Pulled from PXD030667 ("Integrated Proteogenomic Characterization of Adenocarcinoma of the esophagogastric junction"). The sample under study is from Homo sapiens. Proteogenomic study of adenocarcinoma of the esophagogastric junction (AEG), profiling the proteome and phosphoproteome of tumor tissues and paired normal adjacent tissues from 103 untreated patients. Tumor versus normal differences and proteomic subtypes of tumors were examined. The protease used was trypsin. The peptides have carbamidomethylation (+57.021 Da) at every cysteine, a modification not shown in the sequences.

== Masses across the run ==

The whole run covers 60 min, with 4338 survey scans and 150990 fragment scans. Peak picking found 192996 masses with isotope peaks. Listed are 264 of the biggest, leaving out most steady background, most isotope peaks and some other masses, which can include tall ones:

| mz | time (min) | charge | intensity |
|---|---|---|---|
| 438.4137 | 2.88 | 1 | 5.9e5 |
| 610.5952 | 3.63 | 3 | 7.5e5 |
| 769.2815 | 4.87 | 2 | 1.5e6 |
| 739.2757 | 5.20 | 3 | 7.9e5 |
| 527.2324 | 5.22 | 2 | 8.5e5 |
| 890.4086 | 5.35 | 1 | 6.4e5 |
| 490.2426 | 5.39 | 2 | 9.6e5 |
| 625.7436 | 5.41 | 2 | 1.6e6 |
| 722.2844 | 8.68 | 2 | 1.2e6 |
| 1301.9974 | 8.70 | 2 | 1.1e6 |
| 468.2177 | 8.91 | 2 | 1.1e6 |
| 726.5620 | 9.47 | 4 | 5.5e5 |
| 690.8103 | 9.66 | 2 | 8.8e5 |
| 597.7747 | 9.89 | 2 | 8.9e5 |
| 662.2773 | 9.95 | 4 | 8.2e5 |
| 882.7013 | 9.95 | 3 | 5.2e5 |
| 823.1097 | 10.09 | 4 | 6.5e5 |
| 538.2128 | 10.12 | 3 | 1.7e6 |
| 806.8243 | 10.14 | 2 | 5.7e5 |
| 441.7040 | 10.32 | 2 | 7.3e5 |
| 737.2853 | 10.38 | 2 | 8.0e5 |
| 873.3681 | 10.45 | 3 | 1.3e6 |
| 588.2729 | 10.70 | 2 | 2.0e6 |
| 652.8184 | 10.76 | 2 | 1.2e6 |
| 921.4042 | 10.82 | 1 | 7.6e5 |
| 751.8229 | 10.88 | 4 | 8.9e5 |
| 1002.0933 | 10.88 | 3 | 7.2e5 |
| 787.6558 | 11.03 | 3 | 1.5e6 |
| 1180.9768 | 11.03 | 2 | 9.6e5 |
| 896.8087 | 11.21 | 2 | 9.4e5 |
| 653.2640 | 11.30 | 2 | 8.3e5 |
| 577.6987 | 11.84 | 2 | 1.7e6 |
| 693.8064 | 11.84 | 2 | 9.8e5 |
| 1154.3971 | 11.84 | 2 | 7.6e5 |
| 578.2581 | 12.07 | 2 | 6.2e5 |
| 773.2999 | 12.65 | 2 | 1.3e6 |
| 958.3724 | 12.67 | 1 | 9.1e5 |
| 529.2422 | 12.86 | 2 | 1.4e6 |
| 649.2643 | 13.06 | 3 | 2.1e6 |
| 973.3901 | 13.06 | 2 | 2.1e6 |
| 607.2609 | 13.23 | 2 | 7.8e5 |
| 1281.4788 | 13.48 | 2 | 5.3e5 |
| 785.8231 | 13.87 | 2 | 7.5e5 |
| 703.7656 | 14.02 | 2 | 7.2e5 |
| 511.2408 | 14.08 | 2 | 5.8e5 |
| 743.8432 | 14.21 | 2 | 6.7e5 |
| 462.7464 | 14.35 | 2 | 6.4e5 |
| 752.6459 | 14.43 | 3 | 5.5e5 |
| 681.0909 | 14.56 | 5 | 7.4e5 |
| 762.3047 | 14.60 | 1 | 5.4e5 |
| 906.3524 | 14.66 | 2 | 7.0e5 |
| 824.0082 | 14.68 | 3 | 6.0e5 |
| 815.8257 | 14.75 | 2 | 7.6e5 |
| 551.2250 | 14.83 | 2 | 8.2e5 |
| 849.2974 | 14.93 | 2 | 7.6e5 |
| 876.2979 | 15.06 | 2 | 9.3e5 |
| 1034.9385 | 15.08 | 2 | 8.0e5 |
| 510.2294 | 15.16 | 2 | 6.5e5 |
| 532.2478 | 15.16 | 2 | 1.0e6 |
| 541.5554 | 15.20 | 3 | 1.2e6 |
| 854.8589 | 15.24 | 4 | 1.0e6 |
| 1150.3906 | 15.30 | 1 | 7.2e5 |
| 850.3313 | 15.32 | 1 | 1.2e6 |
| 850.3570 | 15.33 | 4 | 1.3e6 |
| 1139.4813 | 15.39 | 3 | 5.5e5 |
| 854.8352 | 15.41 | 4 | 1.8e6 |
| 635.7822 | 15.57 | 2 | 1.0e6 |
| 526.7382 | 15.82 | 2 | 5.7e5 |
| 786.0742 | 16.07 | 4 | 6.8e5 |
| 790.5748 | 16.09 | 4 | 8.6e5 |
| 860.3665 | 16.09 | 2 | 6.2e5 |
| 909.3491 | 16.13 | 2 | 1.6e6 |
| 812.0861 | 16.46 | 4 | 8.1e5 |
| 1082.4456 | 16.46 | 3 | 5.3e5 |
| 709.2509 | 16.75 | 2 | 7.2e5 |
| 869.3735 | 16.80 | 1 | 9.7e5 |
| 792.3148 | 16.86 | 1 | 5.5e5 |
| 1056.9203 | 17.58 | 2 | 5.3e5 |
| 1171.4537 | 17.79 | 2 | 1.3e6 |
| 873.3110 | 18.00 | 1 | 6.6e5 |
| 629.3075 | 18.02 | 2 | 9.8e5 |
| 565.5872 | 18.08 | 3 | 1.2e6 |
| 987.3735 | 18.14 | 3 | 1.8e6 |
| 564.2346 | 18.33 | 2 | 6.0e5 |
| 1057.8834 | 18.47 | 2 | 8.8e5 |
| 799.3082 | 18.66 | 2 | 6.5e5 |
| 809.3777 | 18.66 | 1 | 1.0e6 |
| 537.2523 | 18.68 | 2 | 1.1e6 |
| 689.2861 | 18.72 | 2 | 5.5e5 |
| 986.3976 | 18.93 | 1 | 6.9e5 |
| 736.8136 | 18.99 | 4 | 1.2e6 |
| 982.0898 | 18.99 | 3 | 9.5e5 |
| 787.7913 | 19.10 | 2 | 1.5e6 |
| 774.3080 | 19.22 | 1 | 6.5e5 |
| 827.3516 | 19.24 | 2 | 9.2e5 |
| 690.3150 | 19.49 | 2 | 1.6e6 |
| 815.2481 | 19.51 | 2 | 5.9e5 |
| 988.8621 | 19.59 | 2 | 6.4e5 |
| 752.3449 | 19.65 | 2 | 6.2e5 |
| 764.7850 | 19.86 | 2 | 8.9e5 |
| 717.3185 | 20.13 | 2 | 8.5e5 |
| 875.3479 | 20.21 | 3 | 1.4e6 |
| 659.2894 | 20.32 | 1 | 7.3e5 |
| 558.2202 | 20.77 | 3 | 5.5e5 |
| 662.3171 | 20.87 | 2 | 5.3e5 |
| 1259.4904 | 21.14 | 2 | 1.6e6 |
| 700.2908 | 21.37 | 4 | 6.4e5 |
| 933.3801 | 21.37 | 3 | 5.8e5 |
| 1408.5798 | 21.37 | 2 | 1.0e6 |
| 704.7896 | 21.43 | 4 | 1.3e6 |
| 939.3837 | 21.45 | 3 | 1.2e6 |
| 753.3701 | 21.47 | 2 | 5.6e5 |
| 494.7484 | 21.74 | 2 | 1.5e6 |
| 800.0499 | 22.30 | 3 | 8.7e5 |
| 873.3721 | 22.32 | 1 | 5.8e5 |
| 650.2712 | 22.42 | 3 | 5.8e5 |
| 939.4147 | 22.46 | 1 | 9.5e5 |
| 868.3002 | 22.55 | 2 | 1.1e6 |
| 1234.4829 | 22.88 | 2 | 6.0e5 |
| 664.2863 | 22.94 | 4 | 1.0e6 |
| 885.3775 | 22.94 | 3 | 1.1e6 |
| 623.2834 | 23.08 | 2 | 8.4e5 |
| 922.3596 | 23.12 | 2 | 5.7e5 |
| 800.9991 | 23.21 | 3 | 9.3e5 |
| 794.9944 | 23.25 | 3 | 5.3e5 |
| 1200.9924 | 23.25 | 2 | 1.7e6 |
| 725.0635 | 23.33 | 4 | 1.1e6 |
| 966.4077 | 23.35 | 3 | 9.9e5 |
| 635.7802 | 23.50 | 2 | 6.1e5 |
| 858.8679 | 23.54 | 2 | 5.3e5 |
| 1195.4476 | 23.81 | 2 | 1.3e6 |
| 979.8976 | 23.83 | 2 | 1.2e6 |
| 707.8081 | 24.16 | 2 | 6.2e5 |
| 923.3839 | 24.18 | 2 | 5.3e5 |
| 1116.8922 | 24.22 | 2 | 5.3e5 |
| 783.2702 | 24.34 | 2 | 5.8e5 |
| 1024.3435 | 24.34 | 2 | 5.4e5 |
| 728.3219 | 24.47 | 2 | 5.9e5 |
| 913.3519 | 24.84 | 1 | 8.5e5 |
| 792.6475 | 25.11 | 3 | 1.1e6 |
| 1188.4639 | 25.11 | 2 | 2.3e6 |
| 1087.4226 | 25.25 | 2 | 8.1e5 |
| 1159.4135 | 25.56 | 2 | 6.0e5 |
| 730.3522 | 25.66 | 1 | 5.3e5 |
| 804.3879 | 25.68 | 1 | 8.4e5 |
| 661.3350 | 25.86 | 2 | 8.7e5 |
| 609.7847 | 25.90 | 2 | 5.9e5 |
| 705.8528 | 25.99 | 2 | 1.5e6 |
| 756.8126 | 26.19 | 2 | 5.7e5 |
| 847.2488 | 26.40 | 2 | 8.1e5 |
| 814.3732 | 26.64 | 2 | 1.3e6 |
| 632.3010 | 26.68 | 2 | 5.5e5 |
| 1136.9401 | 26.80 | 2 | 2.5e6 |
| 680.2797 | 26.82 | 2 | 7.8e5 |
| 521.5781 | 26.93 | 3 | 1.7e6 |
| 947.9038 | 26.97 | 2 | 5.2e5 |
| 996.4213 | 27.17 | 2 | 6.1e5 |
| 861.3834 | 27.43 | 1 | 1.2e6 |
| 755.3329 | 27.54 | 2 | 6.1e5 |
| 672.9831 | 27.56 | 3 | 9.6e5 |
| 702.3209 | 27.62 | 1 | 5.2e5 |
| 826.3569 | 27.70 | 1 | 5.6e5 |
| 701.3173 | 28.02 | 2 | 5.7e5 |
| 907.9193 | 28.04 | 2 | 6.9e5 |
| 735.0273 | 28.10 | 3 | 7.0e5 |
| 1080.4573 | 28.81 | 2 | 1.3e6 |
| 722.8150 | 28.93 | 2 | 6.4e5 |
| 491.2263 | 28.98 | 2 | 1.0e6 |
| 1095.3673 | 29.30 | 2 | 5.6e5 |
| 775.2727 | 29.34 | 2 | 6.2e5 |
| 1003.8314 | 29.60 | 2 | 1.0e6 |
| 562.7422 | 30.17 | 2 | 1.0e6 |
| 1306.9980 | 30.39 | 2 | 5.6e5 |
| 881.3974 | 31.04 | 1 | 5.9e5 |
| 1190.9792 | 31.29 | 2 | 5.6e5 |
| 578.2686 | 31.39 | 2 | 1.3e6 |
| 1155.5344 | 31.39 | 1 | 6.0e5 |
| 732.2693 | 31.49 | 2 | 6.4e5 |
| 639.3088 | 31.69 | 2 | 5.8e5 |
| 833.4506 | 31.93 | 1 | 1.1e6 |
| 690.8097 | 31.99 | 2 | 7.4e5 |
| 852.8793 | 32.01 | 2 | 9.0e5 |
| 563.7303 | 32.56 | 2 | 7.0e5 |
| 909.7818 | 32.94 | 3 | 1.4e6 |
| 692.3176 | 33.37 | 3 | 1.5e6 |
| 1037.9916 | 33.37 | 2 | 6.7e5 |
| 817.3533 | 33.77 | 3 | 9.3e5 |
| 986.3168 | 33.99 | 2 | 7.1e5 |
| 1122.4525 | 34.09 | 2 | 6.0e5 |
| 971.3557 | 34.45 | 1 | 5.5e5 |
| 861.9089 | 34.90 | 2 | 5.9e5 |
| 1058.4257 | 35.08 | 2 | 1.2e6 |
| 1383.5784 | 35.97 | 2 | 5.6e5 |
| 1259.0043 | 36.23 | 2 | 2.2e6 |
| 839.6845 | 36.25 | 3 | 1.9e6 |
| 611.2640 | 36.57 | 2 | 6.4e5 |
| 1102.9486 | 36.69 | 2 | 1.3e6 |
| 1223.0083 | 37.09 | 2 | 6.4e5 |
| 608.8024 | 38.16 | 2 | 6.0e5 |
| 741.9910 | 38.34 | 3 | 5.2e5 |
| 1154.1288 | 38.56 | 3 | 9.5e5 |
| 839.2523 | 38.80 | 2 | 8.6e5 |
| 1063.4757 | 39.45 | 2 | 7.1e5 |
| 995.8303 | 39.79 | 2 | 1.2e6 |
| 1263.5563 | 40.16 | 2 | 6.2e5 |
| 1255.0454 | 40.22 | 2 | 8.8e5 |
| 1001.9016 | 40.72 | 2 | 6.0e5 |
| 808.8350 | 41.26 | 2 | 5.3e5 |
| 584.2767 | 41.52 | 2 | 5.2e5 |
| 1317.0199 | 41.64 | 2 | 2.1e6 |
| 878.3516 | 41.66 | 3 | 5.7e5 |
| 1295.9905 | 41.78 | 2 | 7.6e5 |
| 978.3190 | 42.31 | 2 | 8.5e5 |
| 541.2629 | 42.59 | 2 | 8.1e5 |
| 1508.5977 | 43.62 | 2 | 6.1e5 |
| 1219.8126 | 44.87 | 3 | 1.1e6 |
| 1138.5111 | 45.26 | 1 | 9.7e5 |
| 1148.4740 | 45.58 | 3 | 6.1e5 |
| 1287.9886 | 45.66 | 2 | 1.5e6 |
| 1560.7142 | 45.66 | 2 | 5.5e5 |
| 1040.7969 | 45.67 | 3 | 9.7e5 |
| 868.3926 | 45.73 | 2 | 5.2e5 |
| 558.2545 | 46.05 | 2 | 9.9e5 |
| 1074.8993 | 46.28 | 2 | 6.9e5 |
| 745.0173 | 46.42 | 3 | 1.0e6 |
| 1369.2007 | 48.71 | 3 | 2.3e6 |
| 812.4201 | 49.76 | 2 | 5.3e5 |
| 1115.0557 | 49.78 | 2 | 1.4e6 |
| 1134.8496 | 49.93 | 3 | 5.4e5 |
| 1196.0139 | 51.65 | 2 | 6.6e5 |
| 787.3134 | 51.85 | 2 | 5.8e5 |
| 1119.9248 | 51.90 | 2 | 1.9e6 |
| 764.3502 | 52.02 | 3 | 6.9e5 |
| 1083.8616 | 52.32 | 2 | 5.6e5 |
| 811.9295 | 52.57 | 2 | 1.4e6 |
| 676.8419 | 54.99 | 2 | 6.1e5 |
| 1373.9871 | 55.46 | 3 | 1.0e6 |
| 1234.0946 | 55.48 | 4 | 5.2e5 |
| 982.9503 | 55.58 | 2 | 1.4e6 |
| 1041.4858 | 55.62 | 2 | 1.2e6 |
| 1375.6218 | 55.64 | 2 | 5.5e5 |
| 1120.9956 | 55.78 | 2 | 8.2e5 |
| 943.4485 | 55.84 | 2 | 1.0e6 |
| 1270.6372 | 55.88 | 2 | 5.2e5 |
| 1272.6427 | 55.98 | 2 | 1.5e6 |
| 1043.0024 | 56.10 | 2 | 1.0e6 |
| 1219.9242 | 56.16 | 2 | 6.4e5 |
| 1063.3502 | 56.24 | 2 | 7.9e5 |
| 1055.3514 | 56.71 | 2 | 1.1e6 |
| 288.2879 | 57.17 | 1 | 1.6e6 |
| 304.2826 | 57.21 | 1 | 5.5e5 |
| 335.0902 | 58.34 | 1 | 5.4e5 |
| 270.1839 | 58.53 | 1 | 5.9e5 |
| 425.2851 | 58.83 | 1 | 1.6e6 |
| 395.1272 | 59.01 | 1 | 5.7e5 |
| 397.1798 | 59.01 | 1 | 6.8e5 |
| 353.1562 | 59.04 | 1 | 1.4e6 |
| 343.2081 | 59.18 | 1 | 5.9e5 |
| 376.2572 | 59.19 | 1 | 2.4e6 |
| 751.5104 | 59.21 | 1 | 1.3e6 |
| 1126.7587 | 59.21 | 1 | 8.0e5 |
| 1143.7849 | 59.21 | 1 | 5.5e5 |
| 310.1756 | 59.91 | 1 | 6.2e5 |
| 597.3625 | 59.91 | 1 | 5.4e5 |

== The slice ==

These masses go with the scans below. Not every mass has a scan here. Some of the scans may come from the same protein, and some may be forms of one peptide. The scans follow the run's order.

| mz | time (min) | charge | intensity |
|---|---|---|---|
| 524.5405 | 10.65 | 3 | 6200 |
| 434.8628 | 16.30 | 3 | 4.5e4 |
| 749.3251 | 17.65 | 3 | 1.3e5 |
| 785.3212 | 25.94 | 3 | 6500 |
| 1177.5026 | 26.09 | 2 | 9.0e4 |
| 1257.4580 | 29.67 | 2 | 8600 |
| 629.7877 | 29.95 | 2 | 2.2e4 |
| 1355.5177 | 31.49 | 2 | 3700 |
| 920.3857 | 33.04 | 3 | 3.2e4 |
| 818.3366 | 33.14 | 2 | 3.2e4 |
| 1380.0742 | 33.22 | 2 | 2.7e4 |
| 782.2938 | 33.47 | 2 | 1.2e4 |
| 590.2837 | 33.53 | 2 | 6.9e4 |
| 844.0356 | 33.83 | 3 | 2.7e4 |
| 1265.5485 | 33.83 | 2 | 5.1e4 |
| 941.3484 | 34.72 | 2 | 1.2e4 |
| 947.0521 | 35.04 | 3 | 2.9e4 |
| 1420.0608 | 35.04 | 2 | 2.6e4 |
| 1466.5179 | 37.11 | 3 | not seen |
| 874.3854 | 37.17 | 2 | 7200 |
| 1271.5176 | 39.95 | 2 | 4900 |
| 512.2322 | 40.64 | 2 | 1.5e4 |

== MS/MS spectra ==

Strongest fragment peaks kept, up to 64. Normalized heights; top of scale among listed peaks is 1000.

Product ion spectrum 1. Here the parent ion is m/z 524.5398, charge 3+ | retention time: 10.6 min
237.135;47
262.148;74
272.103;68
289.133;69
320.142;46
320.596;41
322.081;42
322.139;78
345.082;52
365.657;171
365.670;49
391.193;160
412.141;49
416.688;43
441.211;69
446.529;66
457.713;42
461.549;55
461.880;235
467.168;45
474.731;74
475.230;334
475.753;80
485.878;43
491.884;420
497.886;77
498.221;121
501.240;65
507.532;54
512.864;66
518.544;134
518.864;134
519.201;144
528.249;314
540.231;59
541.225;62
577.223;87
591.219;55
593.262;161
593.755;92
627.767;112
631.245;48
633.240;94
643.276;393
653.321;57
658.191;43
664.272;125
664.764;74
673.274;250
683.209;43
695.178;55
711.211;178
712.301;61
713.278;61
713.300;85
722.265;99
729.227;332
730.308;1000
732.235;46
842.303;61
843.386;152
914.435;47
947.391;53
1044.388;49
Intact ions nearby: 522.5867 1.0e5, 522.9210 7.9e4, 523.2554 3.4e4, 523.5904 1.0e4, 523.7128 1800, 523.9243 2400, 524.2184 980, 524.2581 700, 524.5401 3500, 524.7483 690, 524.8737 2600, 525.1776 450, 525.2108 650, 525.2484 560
Peak identities:
y2 262.15
b2-NH3 272.10
b2 289.13
b5-H2O(2+) 320.60
y5(2+) 322.14
y6(2+) 365.66
y3 391.19
y8(2+) 457.71
parent-H3PO4(3+) 491.88
y9(2+) 501.24
parent-H2O(3+) 518.54
parent-NH3(3+) 518.86
parent-NH3(3+) iso1 519.20
y4 528.25
b10(2+) 591.22
y11-H3PO4(2+) 593.26
b6-H3PO4 631.25
y11-H2O(2+) 633.24
y5 643.28
b5 658.19
y12-H3PO4(2+) 673.27
b6-H2O 711.21
y6-H2O 712.30
y6-NH3 713.28
y12(2+) 722.27
b6 729.23
y6 730.31
b7 842.30
y7 843.39
y8 914.44
b9 1044.39
Peptide call: KCS(ph)DSALSDHESR 0.95
Protein: Protocadherin-23 (DCHS2, Q6V1P9)

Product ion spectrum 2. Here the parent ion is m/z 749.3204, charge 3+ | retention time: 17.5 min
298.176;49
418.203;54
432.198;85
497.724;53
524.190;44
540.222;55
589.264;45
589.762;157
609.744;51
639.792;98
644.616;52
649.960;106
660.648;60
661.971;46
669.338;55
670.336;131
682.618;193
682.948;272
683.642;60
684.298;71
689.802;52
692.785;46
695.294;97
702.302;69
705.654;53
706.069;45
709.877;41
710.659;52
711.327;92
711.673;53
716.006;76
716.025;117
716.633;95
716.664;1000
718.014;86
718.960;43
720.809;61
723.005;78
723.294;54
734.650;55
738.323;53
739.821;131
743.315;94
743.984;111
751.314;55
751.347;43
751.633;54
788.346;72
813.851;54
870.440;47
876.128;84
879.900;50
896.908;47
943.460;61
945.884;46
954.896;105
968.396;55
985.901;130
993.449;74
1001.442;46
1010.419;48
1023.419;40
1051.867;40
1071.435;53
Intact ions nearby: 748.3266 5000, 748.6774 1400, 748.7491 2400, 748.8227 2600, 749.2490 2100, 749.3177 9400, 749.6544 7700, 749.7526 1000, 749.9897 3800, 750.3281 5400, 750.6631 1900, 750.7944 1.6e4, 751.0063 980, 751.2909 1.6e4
Peak identities:
b8(2+) 432.20
b11(2+) 589.26
b12(2+) 639.79
y6-H3PO4 670.34
y18(3+) 682.62
y18(3+) iso1 682.95
b13-H2O(2+) 695.29
parent-H3PO4(3+) 716.66
b14(2+) 739.82
parent-H2O(3+) 743.32
b15(2+) 788.35
y17-H2O(2+) 945.88
y17(2+) 954.90
y8 968.40
b18(2+) 985.90
b19-H3PO4(2+) 1001.44
y18(2+) 1023.42
Peptide call: VTHETSAHEGQTEAPS(ph)IDEK 0.90
Protein: Ubiquitin carboxyl-terminal hydrolase isozyme L3 (UCHL3, P15374)

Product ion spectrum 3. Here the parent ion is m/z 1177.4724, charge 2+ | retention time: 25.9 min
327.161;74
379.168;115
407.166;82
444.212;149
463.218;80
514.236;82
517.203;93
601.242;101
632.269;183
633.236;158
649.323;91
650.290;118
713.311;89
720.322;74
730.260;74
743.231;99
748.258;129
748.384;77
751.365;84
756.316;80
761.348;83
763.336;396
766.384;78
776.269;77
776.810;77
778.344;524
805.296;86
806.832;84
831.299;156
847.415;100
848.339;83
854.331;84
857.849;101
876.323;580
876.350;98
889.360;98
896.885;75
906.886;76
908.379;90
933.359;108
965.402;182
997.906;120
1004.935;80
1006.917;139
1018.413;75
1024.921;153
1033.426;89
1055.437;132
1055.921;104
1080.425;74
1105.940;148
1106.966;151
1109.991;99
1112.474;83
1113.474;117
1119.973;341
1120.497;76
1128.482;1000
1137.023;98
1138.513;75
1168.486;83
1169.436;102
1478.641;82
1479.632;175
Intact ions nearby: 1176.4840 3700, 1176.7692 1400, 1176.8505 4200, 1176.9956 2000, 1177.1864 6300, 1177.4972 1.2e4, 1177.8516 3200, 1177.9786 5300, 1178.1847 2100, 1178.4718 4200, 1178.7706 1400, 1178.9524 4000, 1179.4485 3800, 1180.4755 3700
Peak identities:
b4-H3PO4 407.17
y4-H2O 444.21
b5 633.24
b6-H3PO4 650.29
b6-H2O 730.26
b6 748.26
y7 763.34
b7-H3PO4 778.34
b16-H3PO4(2+) 848.34
b7 876.32
y9 965.40
b19-H3PO4(2+) 997.91
b20-H3PO4(2+) 1055.44
y10 1080.43
parent-H3PO4(2+) 1128.48
y14 1478.64
Peptide call: AHS(ph)EKDQPPFGDSDDSVEADK 0.99
Protein: Mediator of DNA damage checkpoint protein 1 (MDC1, Q14676)

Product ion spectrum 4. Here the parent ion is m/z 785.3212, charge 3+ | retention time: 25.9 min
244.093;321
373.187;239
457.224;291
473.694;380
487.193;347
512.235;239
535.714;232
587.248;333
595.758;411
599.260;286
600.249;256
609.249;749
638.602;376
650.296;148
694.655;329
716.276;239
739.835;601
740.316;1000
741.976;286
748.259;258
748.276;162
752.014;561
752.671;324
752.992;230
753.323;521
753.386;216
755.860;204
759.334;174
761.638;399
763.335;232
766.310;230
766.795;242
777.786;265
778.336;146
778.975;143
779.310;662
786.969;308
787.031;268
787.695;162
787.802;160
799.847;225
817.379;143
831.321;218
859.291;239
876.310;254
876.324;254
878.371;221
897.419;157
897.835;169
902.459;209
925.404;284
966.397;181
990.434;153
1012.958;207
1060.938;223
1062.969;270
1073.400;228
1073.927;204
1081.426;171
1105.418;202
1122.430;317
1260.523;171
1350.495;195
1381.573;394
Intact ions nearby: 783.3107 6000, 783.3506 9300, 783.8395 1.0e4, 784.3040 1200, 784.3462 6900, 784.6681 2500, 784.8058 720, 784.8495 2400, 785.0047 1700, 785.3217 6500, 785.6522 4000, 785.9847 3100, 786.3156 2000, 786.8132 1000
The same neutral mass as scan 3, at another charge and at about the same time. Recurring here: that scan's b6, b7 and y7.
Peak identities:
b8(2+) 487.19
b9(2+) 535.71
b10-H2O(2+) 600.25
b10(2+) 609.25
b6-H3PO4 650.30
b6 748.26
parent-H3PO4(3+) 752.67
y20(3+) 761.64
y7 763.34
b7-H3PO4 778.34
parent-H2O(3+) 779.31
b14-NH3(2+) 787.80
b7-NH3 859.29
b7 876.32
y8 878.37
y17(2+) 925.40
y13 1381.57
Peptide call: AHS(ph)EKDQPPFGDSDDSVEADK 0.90
Protein: Mediator of DNA damage checkpoint protein 1 (MDC1, Q14676)

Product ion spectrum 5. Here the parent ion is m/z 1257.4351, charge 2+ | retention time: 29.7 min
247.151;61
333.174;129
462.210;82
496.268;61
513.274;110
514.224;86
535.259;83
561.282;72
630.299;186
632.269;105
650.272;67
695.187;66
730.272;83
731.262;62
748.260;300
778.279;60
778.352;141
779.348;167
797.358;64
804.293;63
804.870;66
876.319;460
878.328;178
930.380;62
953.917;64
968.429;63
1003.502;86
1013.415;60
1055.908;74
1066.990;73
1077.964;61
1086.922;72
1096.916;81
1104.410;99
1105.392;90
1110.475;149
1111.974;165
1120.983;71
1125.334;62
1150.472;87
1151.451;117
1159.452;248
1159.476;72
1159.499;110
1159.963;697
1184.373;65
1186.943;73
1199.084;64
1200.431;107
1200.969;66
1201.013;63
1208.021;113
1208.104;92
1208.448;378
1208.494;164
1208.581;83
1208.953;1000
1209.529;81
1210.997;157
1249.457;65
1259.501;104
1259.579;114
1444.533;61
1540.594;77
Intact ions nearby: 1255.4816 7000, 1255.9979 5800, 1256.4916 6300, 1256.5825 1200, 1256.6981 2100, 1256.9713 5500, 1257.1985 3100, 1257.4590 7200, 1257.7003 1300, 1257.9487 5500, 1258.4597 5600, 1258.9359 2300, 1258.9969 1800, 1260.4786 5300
Against scan 3, this peptide measures about 159.93 Da heavier. Recurring here: scan 3's b6 and b7. Moved by the same mass: scan 3's y9 to 1125.33.
Peak identities:
y3 333.17
internal-PPFGD 514.22
b5-H3PO4 535.26
y5 561.28
y6-H3PO4 630.30
b6 748.26
b7 876.32
y9 1125.33
b20(2+) 1184.37
parent-H3PO4(2+) 1208.45
parent-H3PO4(2+) iso1 1208.95
Peptide call: AHS(ph)EKDQPPFGDS(ph)DDS(ph)VEADK 0.80
Protein: Mediator of DNA damage checkpoint protein 1 (MDC1, Q14676), if the peptide is right

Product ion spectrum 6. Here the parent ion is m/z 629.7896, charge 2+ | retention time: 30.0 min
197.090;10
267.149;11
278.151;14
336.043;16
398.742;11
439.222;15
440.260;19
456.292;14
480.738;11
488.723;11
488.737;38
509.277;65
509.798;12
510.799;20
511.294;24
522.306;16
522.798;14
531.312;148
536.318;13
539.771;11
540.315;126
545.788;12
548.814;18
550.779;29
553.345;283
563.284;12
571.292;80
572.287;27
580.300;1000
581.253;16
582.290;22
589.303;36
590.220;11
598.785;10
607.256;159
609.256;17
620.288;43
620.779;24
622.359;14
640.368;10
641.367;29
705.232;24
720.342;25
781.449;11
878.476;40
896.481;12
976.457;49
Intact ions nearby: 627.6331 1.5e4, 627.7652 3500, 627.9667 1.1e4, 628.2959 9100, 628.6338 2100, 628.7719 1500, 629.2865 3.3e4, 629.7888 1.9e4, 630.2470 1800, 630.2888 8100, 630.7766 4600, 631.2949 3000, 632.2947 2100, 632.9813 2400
Peak identities: nothing assigned
Peptide call: unassigned

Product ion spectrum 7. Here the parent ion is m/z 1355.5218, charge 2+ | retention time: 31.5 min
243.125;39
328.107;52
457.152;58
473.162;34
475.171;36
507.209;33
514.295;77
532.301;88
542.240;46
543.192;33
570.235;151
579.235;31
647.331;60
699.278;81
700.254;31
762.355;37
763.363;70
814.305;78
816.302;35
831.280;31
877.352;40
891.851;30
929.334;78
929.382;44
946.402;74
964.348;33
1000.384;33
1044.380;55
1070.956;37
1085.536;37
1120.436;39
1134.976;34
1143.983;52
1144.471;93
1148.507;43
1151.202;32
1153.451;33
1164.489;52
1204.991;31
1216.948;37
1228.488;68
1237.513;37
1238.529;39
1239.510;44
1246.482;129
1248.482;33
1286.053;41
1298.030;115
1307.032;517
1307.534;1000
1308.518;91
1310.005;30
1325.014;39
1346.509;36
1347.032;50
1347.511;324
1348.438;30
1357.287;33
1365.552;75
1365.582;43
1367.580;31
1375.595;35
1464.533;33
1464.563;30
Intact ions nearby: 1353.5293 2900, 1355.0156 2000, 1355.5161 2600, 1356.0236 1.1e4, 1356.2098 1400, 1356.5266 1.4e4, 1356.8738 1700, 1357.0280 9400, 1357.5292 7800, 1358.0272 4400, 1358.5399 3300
Peak identities:
b4 457.15
y8-H3PO4 946.40
y8 1044.38
y10-H3PO4 1120.44
parent-NH3(2+) 1346.51
Peptide call: DPDEGNNAEVTYSVSSEDSS(ph)DHFK isolated at M+1 0.25; DPDEGNNAEVTYSVSSEDS(ph)SDHFK isolated at M+1 0.20
Positional isomers that this scan does not fully resolve.
Protein: Protocadherin-23 (DCHS2, Q6V1P9), if the peptide is right

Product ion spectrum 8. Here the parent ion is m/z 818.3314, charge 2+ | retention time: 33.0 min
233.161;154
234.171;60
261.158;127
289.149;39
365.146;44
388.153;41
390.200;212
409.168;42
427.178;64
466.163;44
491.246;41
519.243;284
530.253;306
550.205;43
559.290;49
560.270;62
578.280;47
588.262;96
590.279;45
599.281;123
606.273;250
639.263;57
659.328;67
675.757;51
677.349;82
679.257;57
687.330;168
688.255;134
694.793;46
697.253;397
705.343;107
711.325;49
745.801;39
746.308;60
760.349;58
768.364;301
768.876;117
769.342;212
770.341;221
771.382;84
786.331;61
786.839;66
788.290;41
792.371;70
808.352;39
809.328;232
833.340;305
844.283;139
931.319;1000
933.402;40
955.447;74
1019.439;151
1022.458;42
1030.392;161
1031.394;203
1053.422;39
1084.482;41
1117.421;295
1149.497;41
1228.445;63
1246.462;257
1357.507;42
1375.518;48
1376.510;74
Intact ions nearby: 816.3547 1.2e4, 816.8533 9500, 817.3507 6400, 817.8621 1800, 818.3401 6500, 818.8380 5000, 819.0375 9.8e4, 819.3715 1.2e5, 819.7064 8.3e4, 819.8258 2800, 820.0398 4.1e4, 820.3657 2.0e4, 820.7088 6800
Peak identities:
a2 233.16
b2 261.16
b3 390.20
y7(2+) 466.16
a4 491.25
b4 519.24
y4 530.25
y9-H2O(2+) 550.21
a5 578.28
b5-H2O 588.26
y5-H3PO4 599.28
b5 606.27
y11-H3PO4(2+) 639.26
a6 677.35
b6-H2O 687.33
y11(2+) 688.26
y5 697.25
b6 705.34
y6-H3PO4 746.31
parent-H3PO4(2+) 769.34
parent-CH4SO(2+) 786.33
parent-CH4SO(2+) iso1 786.84
b7 792.37
parent-H2O(2+) 809.33
y7-H3PO4 833.34
y6 844.28
y7 931.32
y9-H3PO4 1019.44
y8 1030.39
y8 iso1 1031.39
y9-CH4SO 1053.42
y9 1117.42
y10-H2O 1228.45
y10 1246.46
y11-H2O 1357.51
Peptide call: FLEESVSM(ox)S(ph)PEER 0.99
Protein: Ubiquitin carboxyl-terminal hydrolase isozyme L3 (UCHL3, P15374)

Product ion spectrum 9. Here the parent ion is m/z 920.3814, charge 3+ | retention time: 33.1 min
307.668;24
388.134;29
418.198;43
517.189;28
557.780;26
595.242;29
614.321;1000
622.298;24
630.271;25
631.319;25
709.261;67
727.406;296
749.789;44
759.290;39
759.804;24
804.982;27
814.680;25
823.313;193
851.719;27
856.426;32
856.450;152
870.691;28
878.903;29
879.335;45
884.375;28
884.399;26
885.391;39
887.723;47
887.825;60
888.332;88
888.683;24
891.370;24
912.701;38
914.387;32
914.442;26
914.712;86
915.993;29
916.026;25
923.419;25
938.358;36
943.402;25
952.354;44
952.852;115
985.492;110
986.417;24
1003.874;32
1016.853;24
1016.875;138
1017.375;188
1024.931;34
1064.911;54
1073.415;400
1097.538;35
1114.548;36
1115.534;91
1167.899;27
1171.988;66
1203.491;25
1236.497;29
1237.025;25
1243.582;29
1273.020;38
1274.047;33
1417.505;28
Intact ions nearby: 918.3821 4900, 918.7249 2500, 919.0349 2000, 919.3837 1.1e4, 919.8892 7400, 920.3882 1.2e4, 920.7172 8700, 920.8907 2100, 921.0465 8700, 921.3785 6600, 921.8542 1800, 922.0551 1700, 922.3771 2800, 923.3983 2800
Peak identities:
y5(2+) 307.67
internal-EEE 388.13
y3 418.20
y9(2+) 557.78
y5 614.32
y10(2+) 622.30
b6-H3PO4 630.27
b12(2+) 709.26
y6 727.41
b13-H2O(2+) 749.79
b14(2+) 823.31
y7 856.45
b15-NH3(2+) 879.34
parent-H3PO4(3+) 887.72
b15(2+) 887.83
b15(2+) iso1 888.33
parent-H2O(3+) 914.39
parent-NH3(3+) 914.71
b16(2+) 952.35
y8 985.49
b17(2+) 1016.88
b17(2+) iso1 1017.38
b18-NH3(2+) 1064.91
b18(2+) 1073.42
y9 1114.55
y10 1243.58
b12 1417.51
Peptide call: S(ph)QTTTERDSDTDVEEEELPVENR 0.60; SQTTTERDS(ph)DTDVEEEELPVENR 0.10; SQTT(ph)TERDSDTDVEEEELPVENR 0.05; SQT(ph)TTERDSDTDVEEEELPVENR 0.05
Positional isomers that this scan does not fully resolve.
Protein: Mediator of DNA damage checkpoint protein 1 (MDC1, Q14676), if the peptide is right

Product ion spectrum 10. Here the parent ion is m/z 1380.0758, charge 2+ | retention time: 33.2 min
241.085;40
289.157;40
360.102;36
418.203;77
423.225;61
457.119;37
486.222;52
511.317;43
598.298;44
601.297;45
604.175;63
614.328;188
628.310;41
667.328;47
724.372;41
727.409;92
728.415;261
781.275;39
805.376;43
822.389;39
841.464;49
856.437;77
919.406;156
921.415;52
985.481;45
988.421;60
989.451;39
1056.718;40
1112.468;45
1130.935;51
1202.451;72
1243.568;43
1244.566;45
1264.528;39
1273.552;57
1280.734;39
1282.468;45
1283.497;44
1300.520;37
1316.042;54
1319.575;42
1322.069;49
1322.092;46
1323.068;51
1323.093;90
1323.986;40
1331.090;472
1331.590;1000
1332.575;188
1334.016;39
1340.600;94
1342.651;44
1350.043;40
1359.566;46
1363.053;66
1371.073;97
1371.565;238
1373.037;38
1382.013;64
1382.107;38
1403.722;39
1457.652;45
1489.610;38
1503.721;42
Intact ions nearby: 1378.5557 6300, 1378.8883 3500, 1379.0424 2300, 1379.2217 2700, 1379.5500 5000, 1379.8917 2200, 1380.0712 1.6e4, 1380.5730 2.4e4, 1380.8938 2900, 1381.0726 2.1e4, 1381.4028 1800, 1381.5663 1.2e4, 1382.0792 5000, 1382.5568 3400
Peak identities:
y2 289.16
y3 418.20
y5 614.33
y6 727.41
y7 856.44
b8 919.41
y8 985.48
b9-H3PO4 988.42
y18-NH3(2+) 1112.47
y10 1243.57
y10 iso1 1244.57
parent-H3PO4(2+) 1331.09
parent-H3PO4(2+) iso1 1331.59
y11 1342.65
parent-H2O(2+) 1371.07
parent-NH3(2+) 1371.57
y12 1457.65
Peptide call: SQTTTERDS(ph)DTDVEEEELPVENR 0.70; SQTTTERDSDT(ph)DVEEEELPVENR 0.20; S(ph)QTTTERDSDTDVEEEELPVENR 0.05
Positional isomers that this scan does not fully resolve.
Protein: Mediator of DNA damage checkpoint protein 1 (MDC1, Q14676)

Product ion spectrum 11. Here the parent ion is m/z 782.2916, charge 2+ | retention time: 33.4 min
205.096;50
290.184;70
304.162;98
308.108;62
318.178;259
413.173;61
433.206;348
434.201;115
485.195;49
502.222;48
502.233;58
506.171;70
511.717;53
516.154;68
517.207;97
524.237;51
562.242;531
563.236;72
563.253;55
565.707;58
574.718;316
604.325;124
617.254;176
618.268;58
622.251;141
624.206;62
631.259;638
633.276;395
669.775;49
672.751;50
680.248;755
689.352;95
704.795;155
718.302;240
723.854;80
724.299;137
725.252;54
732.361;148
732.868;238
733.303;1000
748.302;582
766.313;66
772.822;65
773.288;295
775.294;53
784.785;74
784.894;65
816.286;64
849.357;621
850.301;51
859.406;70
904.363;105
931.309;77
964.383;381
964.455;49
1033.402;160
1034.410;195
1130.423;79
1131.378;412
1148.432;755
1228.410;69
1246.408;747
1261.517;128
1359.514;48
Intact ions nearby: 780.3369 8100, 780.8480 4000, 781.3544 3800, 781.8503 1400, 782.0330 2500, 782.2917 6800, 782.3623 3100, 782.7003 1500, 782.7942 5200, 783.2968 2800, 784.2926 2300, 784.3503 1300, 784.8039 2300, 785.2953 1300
Peak identities:
b2 205.10
a3 290.18
y2 304.16
b3 318.18
b4 433.21
b5-H3PO4 502.23
y9-H3PO4(2+) 517.21
y4 562.24
y10-H3PO4(2+) 574.72
b6-H3PO4 617.25
y11-H3PO4(2+) 631.26
y5 633.28
y11(2+) 680.25
y12-H3PO4(2+) 704.80
b7-H3PO4 718.30
parent-H3PO4(2+) 733.30
y6 748.30
parent-H2O(2+) 773.29
b7 816.29
y7 849.36
b9-H3PO4 904.36
b8 931.31
y8 964.38
b10-H3PO4 1033.40
b10-H3PO4 iso1 1034.41
b10 1131.38
y10-H3PO4 1148.43
y10-H2O 1228.41
y10 1246.41
y11-H3PO4 1261.52
y11 1359.51
Peptide call: GFIDS(ph)DTDAEEER 0.99
Protein: Mediator of DNA damage checkpoint protein 1 (MDC1, Q14676)

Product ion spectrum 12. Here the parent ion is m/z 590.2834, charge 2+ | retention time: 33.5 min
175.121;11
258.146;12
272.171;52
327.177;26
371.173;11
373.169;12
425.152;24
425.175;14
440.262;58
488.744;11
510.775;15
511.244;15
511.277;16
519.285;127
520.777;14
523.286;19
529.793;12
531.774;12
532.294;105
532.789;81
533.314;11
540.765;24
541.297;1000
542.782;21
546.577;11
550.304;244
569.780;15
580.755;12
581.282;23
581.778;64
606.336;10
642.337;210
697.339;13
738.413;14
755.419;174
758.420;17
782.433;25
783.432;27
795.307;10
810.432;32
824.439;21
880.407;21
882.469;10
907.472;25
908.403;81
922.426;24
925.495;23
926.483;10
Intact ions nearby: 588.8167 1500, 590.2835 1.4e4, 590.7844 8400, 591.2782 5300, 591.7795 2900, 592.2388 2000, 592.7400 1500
Peak identities:
y2 272.17
b3-H3PO4 327.18
internal-LPC 371.17
b3 425.15
b4-H3PO4 440.26
parent-H3PO4(2+) 541.30
parent-H2O(2+) 581.28
parent-NH3(2+) 581.78
y5 642.34
b6-H3PO4 697.34
y6 755.42
b7-H3PO4 810.43
y7-H3PO4 824.44
a7 880.41
b8-H3PO4 907.47
b7 908.40
y7 922.43
y8-H3PO4 925.50
Peptide call: RTS(ph)LPCIPR 0.95
Protein: cGMP-inhibited 3',5'-cyclic phosphodiesterase 3A (PDE3A, Q14432)

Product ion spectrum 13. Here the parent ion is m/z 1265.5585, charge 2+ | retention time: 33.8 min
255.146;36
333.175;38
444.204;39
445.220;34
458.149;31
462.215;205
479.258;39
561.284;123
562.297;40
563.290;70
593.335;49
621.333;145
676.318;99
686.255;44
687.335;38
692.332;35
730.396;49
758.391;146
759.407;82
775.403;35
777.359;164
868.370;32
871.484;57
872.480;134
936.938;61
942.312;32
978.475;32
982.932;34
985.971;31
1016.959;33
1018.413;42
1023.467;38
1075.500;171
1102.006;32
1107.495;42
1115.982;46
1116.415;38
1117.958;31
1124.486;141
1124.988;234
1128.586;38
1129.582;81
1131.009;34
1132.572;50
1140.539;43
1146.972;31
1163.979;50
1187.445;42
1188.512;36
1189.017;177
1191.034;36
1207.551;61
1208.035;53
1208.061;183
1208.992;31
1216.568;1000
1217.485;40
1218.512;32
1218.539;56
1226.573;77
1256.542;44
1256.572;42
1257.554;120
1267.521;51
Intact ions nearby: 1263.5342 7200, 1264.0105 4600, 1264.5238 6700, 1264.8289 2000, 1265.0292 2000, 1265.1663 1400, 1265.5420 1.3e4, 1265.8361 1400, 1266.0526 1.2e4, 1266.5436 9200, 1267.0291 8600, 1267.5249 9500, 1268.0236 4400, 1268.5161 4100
Peak identities:
y3 333.18
y4-H2O 444.20
y4 462.22
y5 561.28
a8 593.34
b8 621.33
y6 676.32
a9 730.40
b9 758.39
y7 777.36
b18-H2O(2+) 868.37
b10 871.48
b21-H3PO4(2+) 985.97
y10-H3PO4 1018.41
y21-H3PO4(2+) 1075.50
y21-NH3(2+) 1115.98
y10 1116.42
y21(2+) 1124.49
y21(2+) iso1 1124.99
b12 1128.59
b23(2+) 1163.98
y11 1187.45
y23(2+) 1188.51
parent-H3PO4(2+) 1216.57
parent-H2O(2+) 1256.54
Peptide call: GPGAPGLAHLQESQAGS(ph)DTDVEEGK 0.90; GPGAPGLAHLQES(ph)QAGSDTDVEEGK 0.05
Positional isomers that this scan does not fully resolve.
Protein: Mediator of DNA damage checkpoint protein 1 (MDC1, Q14676)

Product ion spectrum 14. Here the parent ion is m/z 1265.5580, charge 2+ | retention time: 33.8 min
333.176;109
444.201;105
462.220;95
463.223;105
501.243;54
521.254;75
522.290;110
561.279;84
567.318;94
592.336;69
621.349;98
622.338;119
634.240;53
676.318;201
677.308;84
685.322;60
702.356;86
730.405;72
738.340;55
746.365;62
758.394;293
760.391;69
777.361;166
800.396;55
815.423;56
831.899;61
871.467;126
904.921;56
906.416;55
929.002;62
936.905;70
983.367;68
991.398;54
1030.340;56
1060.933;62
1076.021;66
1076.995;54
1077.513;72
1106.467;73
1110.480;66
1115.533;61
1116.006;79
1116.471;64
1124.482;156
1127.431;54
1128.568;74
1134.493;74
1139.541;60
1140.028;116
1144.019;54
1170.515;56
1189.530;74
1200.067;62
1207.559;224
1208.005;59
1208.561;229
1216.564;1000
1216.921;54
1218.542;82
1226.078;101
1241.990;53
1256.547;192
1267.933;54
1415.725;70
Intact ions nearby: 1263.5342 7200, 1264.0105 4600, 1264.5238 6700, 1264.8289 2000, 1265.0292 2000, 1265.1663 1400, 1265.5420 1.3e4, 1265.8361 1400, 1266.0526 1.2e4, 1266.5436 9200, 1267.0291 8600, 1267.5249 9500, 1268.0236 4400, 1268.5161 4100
The same precursor as scan 13 and at about the same time. A modification may sit on another residue here, which would move the fragments between the two sites. The peaks in common include that scan's b10, b12, y3, y4, y5, y6, y7 and y21(2+).
Peak identities:
y3 333.18
y4-H2O 444.20
y4 462.22
y5 561.28
y6 676.32
b9 758.39
y7 777.36
b10 871.47
y17-H3PO4(2+) 906.42
y21(2+) 1124.48
b12 1128.57
y23-H3PO4(2+) 1139.54
parent-H3PO4(2+) 1216.56
parent-H2O(2+) 1256.55
Peptide call: GPGAPGLAHLQES(ph)QAGSDTDVEEGK 0.55; GPGAPGLAHLQESQAGS(ph)DTDVEEGK 0.35
Positional isomers that this scan does not fully resolve.
Protein: Mediator of DNA damage checkpoint protein 1 (MDC1, Q14676)

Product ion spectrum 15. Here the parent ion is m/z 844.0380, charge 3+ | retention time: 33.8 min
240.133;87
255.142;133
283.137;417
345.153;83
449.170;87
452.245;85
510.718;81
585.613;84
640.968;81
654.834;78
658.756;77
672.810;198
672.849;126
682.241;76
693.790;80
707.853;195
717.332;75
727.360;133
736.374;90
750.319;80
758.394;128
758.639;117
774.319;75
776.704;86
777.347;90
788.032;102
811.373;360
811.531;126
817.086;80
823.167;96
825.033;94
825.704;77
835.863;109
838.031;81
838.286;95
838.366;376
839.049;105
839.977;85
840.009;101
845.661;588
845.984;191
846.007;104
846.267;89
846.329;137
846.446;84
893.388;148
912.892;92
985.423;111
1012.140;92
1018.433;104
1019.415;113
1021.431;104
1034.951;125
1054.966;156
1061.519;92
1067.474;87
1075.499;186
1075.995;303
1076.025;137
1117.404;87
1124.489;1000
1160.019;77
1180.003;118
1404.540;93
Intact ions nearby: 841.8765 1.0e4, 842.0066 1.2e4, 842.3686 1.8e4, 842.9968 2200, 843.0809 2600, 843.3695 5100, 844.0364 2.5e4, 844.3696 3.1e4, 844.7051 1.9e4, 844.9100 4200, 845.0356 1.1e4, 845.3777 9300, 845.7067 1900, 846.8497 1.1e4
Peak identities:
b4 283.14
b15(2+) 707.85
b16-H2O(2+) 727.36
b16(2+) 736.37
b9 758.39
y7 777.35
parent-H3PO4(3+) 811.37
y24(3+) 825.03
parent-H2O(3+) 838.03
parent-NH3(3+) 838.37
b20(2+) 985.42
y10-H3PO4 1018.43
b21(2+) 1034.95
y21-H3PO4(2+) 1075.50
y21-H3PO4(2+) iso1 1076.00
y21(2+) 1124.49
y22(2+) 1160.02
y23-NH3(2+) 1180.00
Peptide call: GPGAPGLAHLQESQAGS(ph)DTDVEEGK 0.50; GPGAPGLAHLQES(ph)QAGSDTDVEEGK 0.20; GPGAPGLAHLQESQAGSDT(ph)DVEEGK 0.20
Positional isomers that this scan does not fully resolve.
Protein: Mediator of DNA damage checkpoint protein 1 (MDC1, Q14676)

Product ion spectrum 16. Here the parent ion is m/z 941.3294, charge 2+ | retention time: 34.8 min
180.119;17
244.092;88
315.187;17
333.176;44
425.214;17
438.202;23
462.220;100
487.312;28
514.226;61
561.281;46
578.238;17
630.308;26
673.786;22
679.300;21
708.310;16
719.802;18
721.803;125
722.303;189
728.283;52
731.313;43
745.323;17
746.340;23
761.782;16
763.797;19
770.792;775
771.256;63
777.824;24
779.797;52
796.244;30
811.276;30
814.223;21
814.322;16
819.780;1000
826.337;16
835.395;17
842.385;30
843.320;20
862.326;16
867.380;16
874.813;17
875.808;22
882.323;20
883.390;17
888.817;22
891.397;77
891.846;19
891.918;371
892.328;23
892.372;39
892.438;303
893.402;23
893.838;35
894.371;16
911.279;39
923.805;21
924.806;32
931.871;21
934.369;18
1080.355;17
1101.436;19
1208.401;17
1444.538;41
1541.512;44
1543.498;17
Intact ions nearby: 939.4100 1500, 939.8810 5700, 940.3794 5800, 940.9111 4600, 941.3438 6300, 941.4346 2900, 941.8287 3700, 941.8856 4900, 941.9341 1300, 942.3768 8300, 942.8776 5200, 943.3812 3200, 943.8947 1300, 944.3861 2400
Peak identities:
b2 244.09
y3 333.18
b4 438.20
y4 462.22
internal-PPFGD 514.23
y5 561.28
y6-H3PO4 630.31
y6 728.28
y7-H3PO4 745.32
y14-H3PO4(2+) 770.79
y13(2+) 771.26
y14-NH3(2+) 811.28
y14(2+) 819.78
b8-H3PO4 826.34
y7 843.32
y15-H2O(2+) 874.81
parent-H3PO4(2+) 892.33
y13 1541.51
Peptide call: DQPPFGDS(ph)DDS(ph)VEADK 0.99
Protein: Mediator of DNA damage checkpoint protein 1 (MDC1, Q14676)

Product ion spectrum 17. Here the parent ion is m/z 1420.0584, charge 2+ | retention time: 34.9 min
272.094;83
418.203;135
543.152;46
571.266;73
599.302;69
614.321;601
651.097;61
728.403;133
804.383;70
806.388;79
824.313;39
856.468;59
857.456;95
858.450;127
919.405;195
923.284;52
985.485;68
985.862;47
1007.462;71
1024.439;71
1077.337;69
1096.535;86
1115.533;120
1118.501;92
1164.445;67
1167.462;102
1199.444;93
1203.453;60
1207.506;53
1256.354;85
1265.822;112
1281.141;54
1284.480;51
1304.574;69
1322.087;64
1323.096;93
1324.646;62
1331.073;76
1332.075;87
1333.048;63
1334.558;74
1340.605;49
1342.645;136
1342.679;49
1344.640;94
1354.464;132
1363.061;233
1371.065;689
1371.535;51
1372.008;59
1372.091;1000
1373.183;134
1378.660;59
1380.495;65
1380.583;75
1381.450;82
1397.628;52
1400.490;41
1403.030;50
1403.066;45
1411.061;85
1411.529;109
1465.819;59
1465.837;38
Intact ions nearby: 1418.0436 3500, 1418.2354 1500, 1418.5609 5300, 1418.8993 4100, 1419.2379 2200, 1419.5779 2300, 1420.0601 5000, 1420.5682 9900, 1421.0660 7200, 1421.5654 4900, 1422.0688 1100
Peak identities:
y3 418.20
y5 614.32
b7 804.38
y7 856.47
b8 919.41
y8 985.49
y9-H2O 1096.54
b11-H3PO4 1284.48
y11-H2O 1324.65
y11 1342.65
parent-H3PO4(2+) 1371.07
parent-H2O(2+) 1411.06
parent-NH3(2+) 1411.53
Peptide call: SQTTTERDS(ph)DT(ph)DVEEEELPVENR 0.80
Protein: Mediator of DNA damage checkpoint protein 1 (MDC1, Q14676), if the peptide is right

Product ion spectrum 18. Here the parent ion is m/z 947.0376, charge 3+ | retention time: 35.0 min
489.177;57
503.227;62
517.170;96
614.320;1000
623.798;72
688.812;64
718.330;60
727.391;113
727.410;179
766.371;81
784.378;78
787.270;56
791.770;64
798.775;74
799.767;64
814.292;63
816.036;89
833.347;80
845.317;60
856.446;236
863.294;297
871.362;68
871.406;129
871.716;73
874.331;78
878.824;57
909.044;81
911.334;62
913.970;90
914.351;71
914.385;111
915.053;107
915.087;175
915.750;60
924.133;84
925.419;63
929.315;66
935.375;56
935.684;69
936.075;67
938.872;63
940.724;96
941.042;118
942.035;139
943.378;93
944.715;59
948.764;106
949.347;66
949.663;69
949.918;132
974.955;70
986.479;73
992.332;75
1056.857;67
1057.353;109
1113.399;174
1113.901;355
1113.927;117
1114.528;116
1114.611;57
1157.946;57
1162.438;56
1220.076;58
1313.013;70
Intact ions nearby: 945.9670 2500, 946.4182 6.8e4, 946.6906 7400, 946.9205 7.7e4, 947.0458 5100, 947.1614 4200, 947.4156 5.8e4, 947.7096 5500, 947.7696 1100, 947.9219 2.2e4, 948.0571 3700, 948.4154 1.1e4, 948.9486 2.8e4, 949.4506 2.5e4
Peak identities:
y5 614.32
y6 727.41
b13(2+) 798.78
y7 856.45
b14(2+) 863.29
b15-H3PO4(2+) 878.82
parent-H3PO4(3+) 914.39
parent-H2O(3+) 941.04
b16(2+) 992.33
b17(2+) 1056.86
b17(2+) iso1 1057.35
b18(2+) 1113.40
b18(2+) iso1 1113.90
y9 1114.53
Peptide call: S(ph)QTTTERDS(ph)DTDVEEEELPVENR 0.25; S(ph)QTTTERDSDT(ph)DVEEEELPVENR 0.15; S(ph)QTT(ph)TERDSDTDVEEEELPVENR 0.10; S(ph)QTTT(ph)ERDSDTDVEEEELPVENR 0.10
Positional isomers that this scan does not fully resolve.
Protein: Mediator of DNA damage checkpoint protein 1 (MDC1, Q14676), if the peptide is right

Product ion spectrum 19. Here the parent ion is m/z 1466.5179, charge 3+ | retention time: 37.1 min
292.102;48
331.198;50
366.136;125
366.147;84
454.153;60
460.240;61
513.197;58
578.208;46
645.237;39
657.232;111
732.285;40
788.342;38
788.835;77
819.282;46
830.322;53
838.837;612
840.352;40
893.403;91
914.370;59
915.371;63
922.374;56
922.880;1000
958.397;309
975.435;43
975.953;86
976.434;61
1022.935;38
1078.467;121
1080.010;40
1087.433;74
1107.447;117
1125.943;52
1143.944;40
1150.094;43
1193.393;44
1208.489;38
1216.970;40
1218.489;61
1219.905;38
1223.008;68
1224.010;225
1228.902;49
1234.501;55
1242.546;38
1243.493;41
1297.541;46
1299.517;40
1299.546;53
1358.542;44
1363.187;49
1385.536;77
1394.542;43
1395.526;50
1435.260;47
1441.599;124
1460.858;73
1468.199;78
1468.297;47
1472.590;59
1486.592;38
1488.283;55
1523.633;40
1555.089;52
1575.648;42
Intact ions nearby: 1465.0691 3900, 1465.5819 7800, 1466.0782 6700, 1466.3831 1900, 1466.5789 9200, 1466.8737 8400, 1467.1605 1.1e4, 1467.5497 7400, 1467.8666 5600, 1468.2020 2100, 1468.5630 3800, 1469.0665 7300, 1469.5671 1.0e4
Peak identities:
y3 331.20
y4 460.24
b6 732.29
y14-NH3(2+) 830.32
y14(2+) 838.84
y16-NH3(2+) 914.37
y16(2+) 922.88
y17(2+) 958.40
y18(2+) 1022.94
y9 1078.47
y19(2+) 1087.43
y24-NH3(2+) 1385.54
parent-NH3(3+) 1460.86
Peptide call: WVEDSDES(ph)GDT(ph)DDPEEEEEEAPAPNEEETCENNESPK 0.70; WVEDS(ph)DES(ph)GDTDDPEEEEEEAPAPNEEETCENNESPK 0.15; WVEDS(ph)DESGDT(ph)DDPEEEEEEAPAPNEEETCENNESPK 0.05
Positional isomers that this scan does not fully resolve.
Protein: cGMP-inhibited 3',5'-cyclic phosphodiesterase 3A (PDE3A, Q14432)

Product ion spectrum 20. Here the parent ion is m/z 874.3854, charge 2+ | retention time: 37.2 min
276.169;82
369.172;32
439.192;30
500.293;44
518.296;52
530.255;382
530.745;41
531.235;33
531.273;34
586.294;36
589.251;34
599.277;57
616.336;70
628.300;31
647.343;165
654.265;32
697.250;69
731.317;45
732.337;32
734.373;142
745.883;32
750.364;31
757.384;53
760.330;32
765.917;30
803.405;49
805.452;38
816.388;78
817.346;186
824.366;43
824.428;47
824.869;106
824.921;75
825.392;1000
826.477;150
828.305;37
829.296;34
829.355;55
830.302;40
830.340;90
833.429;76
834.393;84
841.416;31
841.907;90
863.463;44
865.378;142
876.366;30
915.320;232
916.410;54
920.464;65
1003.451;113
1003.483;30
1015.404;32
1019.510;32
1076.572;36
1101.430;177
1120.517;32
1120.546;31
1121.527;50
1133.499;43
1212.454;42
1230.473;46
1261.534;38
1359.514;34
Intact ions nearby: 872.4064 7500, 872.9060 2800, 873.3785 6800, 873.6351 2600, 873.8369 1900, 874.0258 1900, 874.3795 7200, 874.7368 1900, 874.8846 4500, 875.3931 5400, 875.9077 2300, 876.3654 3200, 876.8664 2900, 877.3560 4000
Peak identities:
b2 276.17
b4-H2O 500.29
b4 518.30
y4 530.26
y5-H3PO4 599.28
b5 647.34
y5 697.25
b6 734.37
y7-H3PO4 817.35
parent-H3PO4(2+) 825.39
y6 828.31
b7 833.43
parent-H2O(2+) 865.38
y7 915.32
y8-H3PO4 916.41
b8 920.46
y9-H3PO4 1003.45
y9 1101.43
b10-H3PO4 1120.55
y10-H2O 1212.45
y10 1230.47
y11-H3PO4 1261.53
y11 1359.51
Peptide call: KFLEESVSMS(ph)PEER 0.99
Protein: Ubiquitin carboxyl-terminal hydrolase isozyme L3 (UCHL3, P15374)

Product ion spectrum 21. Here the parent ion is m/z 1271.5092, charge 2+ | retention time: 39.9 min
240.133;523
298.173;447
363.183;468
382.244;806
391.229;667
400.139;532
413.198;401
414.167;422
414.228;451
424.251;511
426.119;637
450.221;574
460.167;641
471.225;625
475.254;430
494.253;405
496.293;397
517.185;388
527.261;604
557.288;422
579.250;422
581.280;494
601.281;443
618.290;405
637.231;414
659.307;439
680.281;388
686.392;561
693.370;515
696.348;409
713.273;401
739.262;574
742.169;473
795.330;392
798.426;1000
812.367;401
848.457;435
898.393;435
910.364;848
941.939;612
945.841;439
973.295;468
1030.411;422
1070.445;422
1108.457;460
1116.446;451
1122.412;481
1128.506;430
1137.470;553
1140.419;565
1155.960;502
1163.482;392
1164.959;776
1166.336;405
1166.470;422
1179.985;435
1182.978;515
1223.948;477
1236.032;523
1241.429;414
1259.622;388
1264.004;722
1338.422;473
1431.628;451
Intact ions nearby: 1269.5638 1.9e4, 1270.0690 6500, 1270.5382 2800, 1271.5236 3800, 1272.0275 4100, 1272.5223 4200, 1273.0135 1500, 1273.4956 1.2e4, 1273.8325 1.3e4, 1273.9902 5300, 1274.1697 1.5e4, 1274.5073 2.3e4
Peak identities:
y3 363.18
y4 450.22
b5-NH3 494.25
y7 795.33
b8 798.43
y8 910.36
y19(2+) 1116.45
y20-H2O(2+) 1155.96
y20(2+) 1164.96
y11 1338.42
Peptide call: VNPVTSLSENYTCS(ph)DSEESSEK 0.40; VNPVTSLSENYT(ph)CSDSEESSEK 0.25; VNPVTSLSENY(ph)TCSDSEESSEK 0.10; VNPVTSLS(ph)ENYTCSDSEESSEK 0.05
Positional isomers that this scan does not fully resolve.
Protein: cGMP-inhibited 3',5'-cyclic phosphodiesterase 3A (PDE3A, Q14432)

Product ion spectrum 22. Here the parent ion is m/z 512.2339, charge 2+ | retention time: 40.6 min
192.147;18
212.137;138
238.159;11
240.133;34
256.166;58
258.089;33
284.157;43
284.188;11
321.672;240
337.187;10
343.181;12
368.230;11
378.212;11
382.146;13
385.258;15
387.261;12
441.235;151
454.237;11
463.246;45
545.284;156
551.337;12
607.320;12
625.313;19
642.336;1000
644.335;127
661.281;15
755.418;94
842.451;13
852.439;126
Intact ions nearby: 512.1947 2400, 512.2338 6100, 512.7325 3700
Peak identities:
internal-PC 258.09
b3-H3PO4 284.16
y5(2+) 321.67
y3-NH3 368.23
y6(2+) 378.21
y3 385.26
parent-H3PO4(2+) 463.25
y4 545.28
y5-NH3 625.31
y5 642.34
y6 755.42
y7 842.45
Peptide call: T(ph)SLPCIPR 0.90; TS(ph)LPCIPR 0.10
Positional isomers that this scan does not fully resolve.
Protein: cGMP-inhibited 3',5'-cyclic phosphodiesterase 3A (PDE3A, Q14432)

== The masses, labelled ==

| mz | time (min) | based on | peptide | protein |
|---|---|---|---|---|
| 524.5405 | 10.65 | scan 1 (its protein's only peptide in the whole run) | KCS(ph)DSALSDHESR | DCHS2 (rests on one peptide) |
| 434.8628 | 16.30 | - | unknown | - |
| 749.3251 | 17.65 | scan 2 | VTHETSAHEGQTEAPS(ph)IDEK | UCHL3 |
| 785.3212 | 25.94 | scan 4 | AHS(ph)EKDQPPFGDSDDSVEADK | MDC1 |
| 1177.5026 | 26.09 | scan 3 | AHS(ph)EKDQPPFGDSDDSVEADK | MDC1 |
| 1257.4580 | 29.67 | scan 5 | AHS(ph)EKDQPPFGDS(ph)DDS(ph)VEADK (uncertain) | MDC1, if the peptide is right |
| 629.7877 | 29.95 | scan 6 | unknown | - |
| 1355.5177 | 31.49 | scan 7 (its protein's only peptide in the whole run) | DPDEGNNAEVTYSVSSEDSS(ph)DHFK isolated at M+1 (only a guess) | DCHS2, if the peptide is right (rests on one peptide) |
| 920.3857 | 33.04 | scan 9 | S(ph)QTTTERDSDTDVEEEELPVENR (uncertain) | MDC1, if the peptide is right |
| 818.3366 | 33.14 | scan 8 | FLEESVSM(ox)S(ph)PEER | UCHL3 |
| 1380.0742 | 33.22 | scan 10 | SQTTTERDS(ph)DTDVEEEELPVENR (site uncertain) | MDC1 |
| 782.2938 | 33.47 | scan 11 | GFIDS(ph)DTDAEEER | MDC1 |
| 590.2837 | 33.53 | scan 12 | RTS(ph)LPCIPR | PDE3A |
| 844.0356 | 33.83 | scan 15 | GPGAPGLAHLQESQAGS(ph)DTDVEEGK (site uncertain) | MDC1 |
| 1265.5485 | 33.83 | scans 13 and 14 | GPGAPGLAHLQESQAGS(ph)DTDVEEGK (site uncertain) | MDC1 |
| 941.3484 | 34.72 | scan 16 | DQPPFGDS(ph)DDS(ph)VEADK | MDC1 |
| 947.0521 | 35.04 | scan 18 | S(ph)QTTTERDS(ph)DTDVEEEELPVENR (only a guess) | MDC1, if the peptide is right |
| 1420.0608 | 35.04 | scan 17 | SQTTTERDS(ph)DT(ph)DVEEEELPVENR (uncertain) | MDC1, if the peptide is right |
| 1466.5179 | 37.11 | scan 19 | WVEDSDES(ph)GDT(ph)DDPEEEEEEAPAPNEEETCENNESPK (site uncertain) | PDE3A |
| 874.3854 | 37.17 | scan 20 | KFLEESVSMS(ph)PEER | UCHL3 |
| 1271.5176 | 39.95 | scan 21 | VNPVTSLSENYTCS(ph)DSEESSEK (site uncertain) | PDE3A |
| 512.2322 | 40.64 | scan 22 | T(ph)SLPCIPR (site uncertain) | PDE3A |

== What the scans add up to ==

- Scans 2, 8 and 20: 3 peptides of Ubiquitin carboxyl-terminal hydrolase isozyme L3 (UCHL3, P15374). These scans cover residues 121-134 and 146-165 of its 230 residues.
- Scans 3, 4, 10, 11, 13, 14, 15 and 16: 5 peptides of Mediator of DNA damage checkpoint protein 1 (MDC1, Q14676). These scans cover residues 325-337, 360-384, 445-467 and 483-503 of its 2089 residues. Scans 5, 9, 17 and 18 may belong here too.
- Scans 12, 19, 21 and 22: 4 peptides of cGMP-inhibited 3',5'-cyclic phosphodiesterase 3A (PDE3A, Q14432). These scans cover residues 310-318, 395-416 and 1026-1062 of its 1141 residues.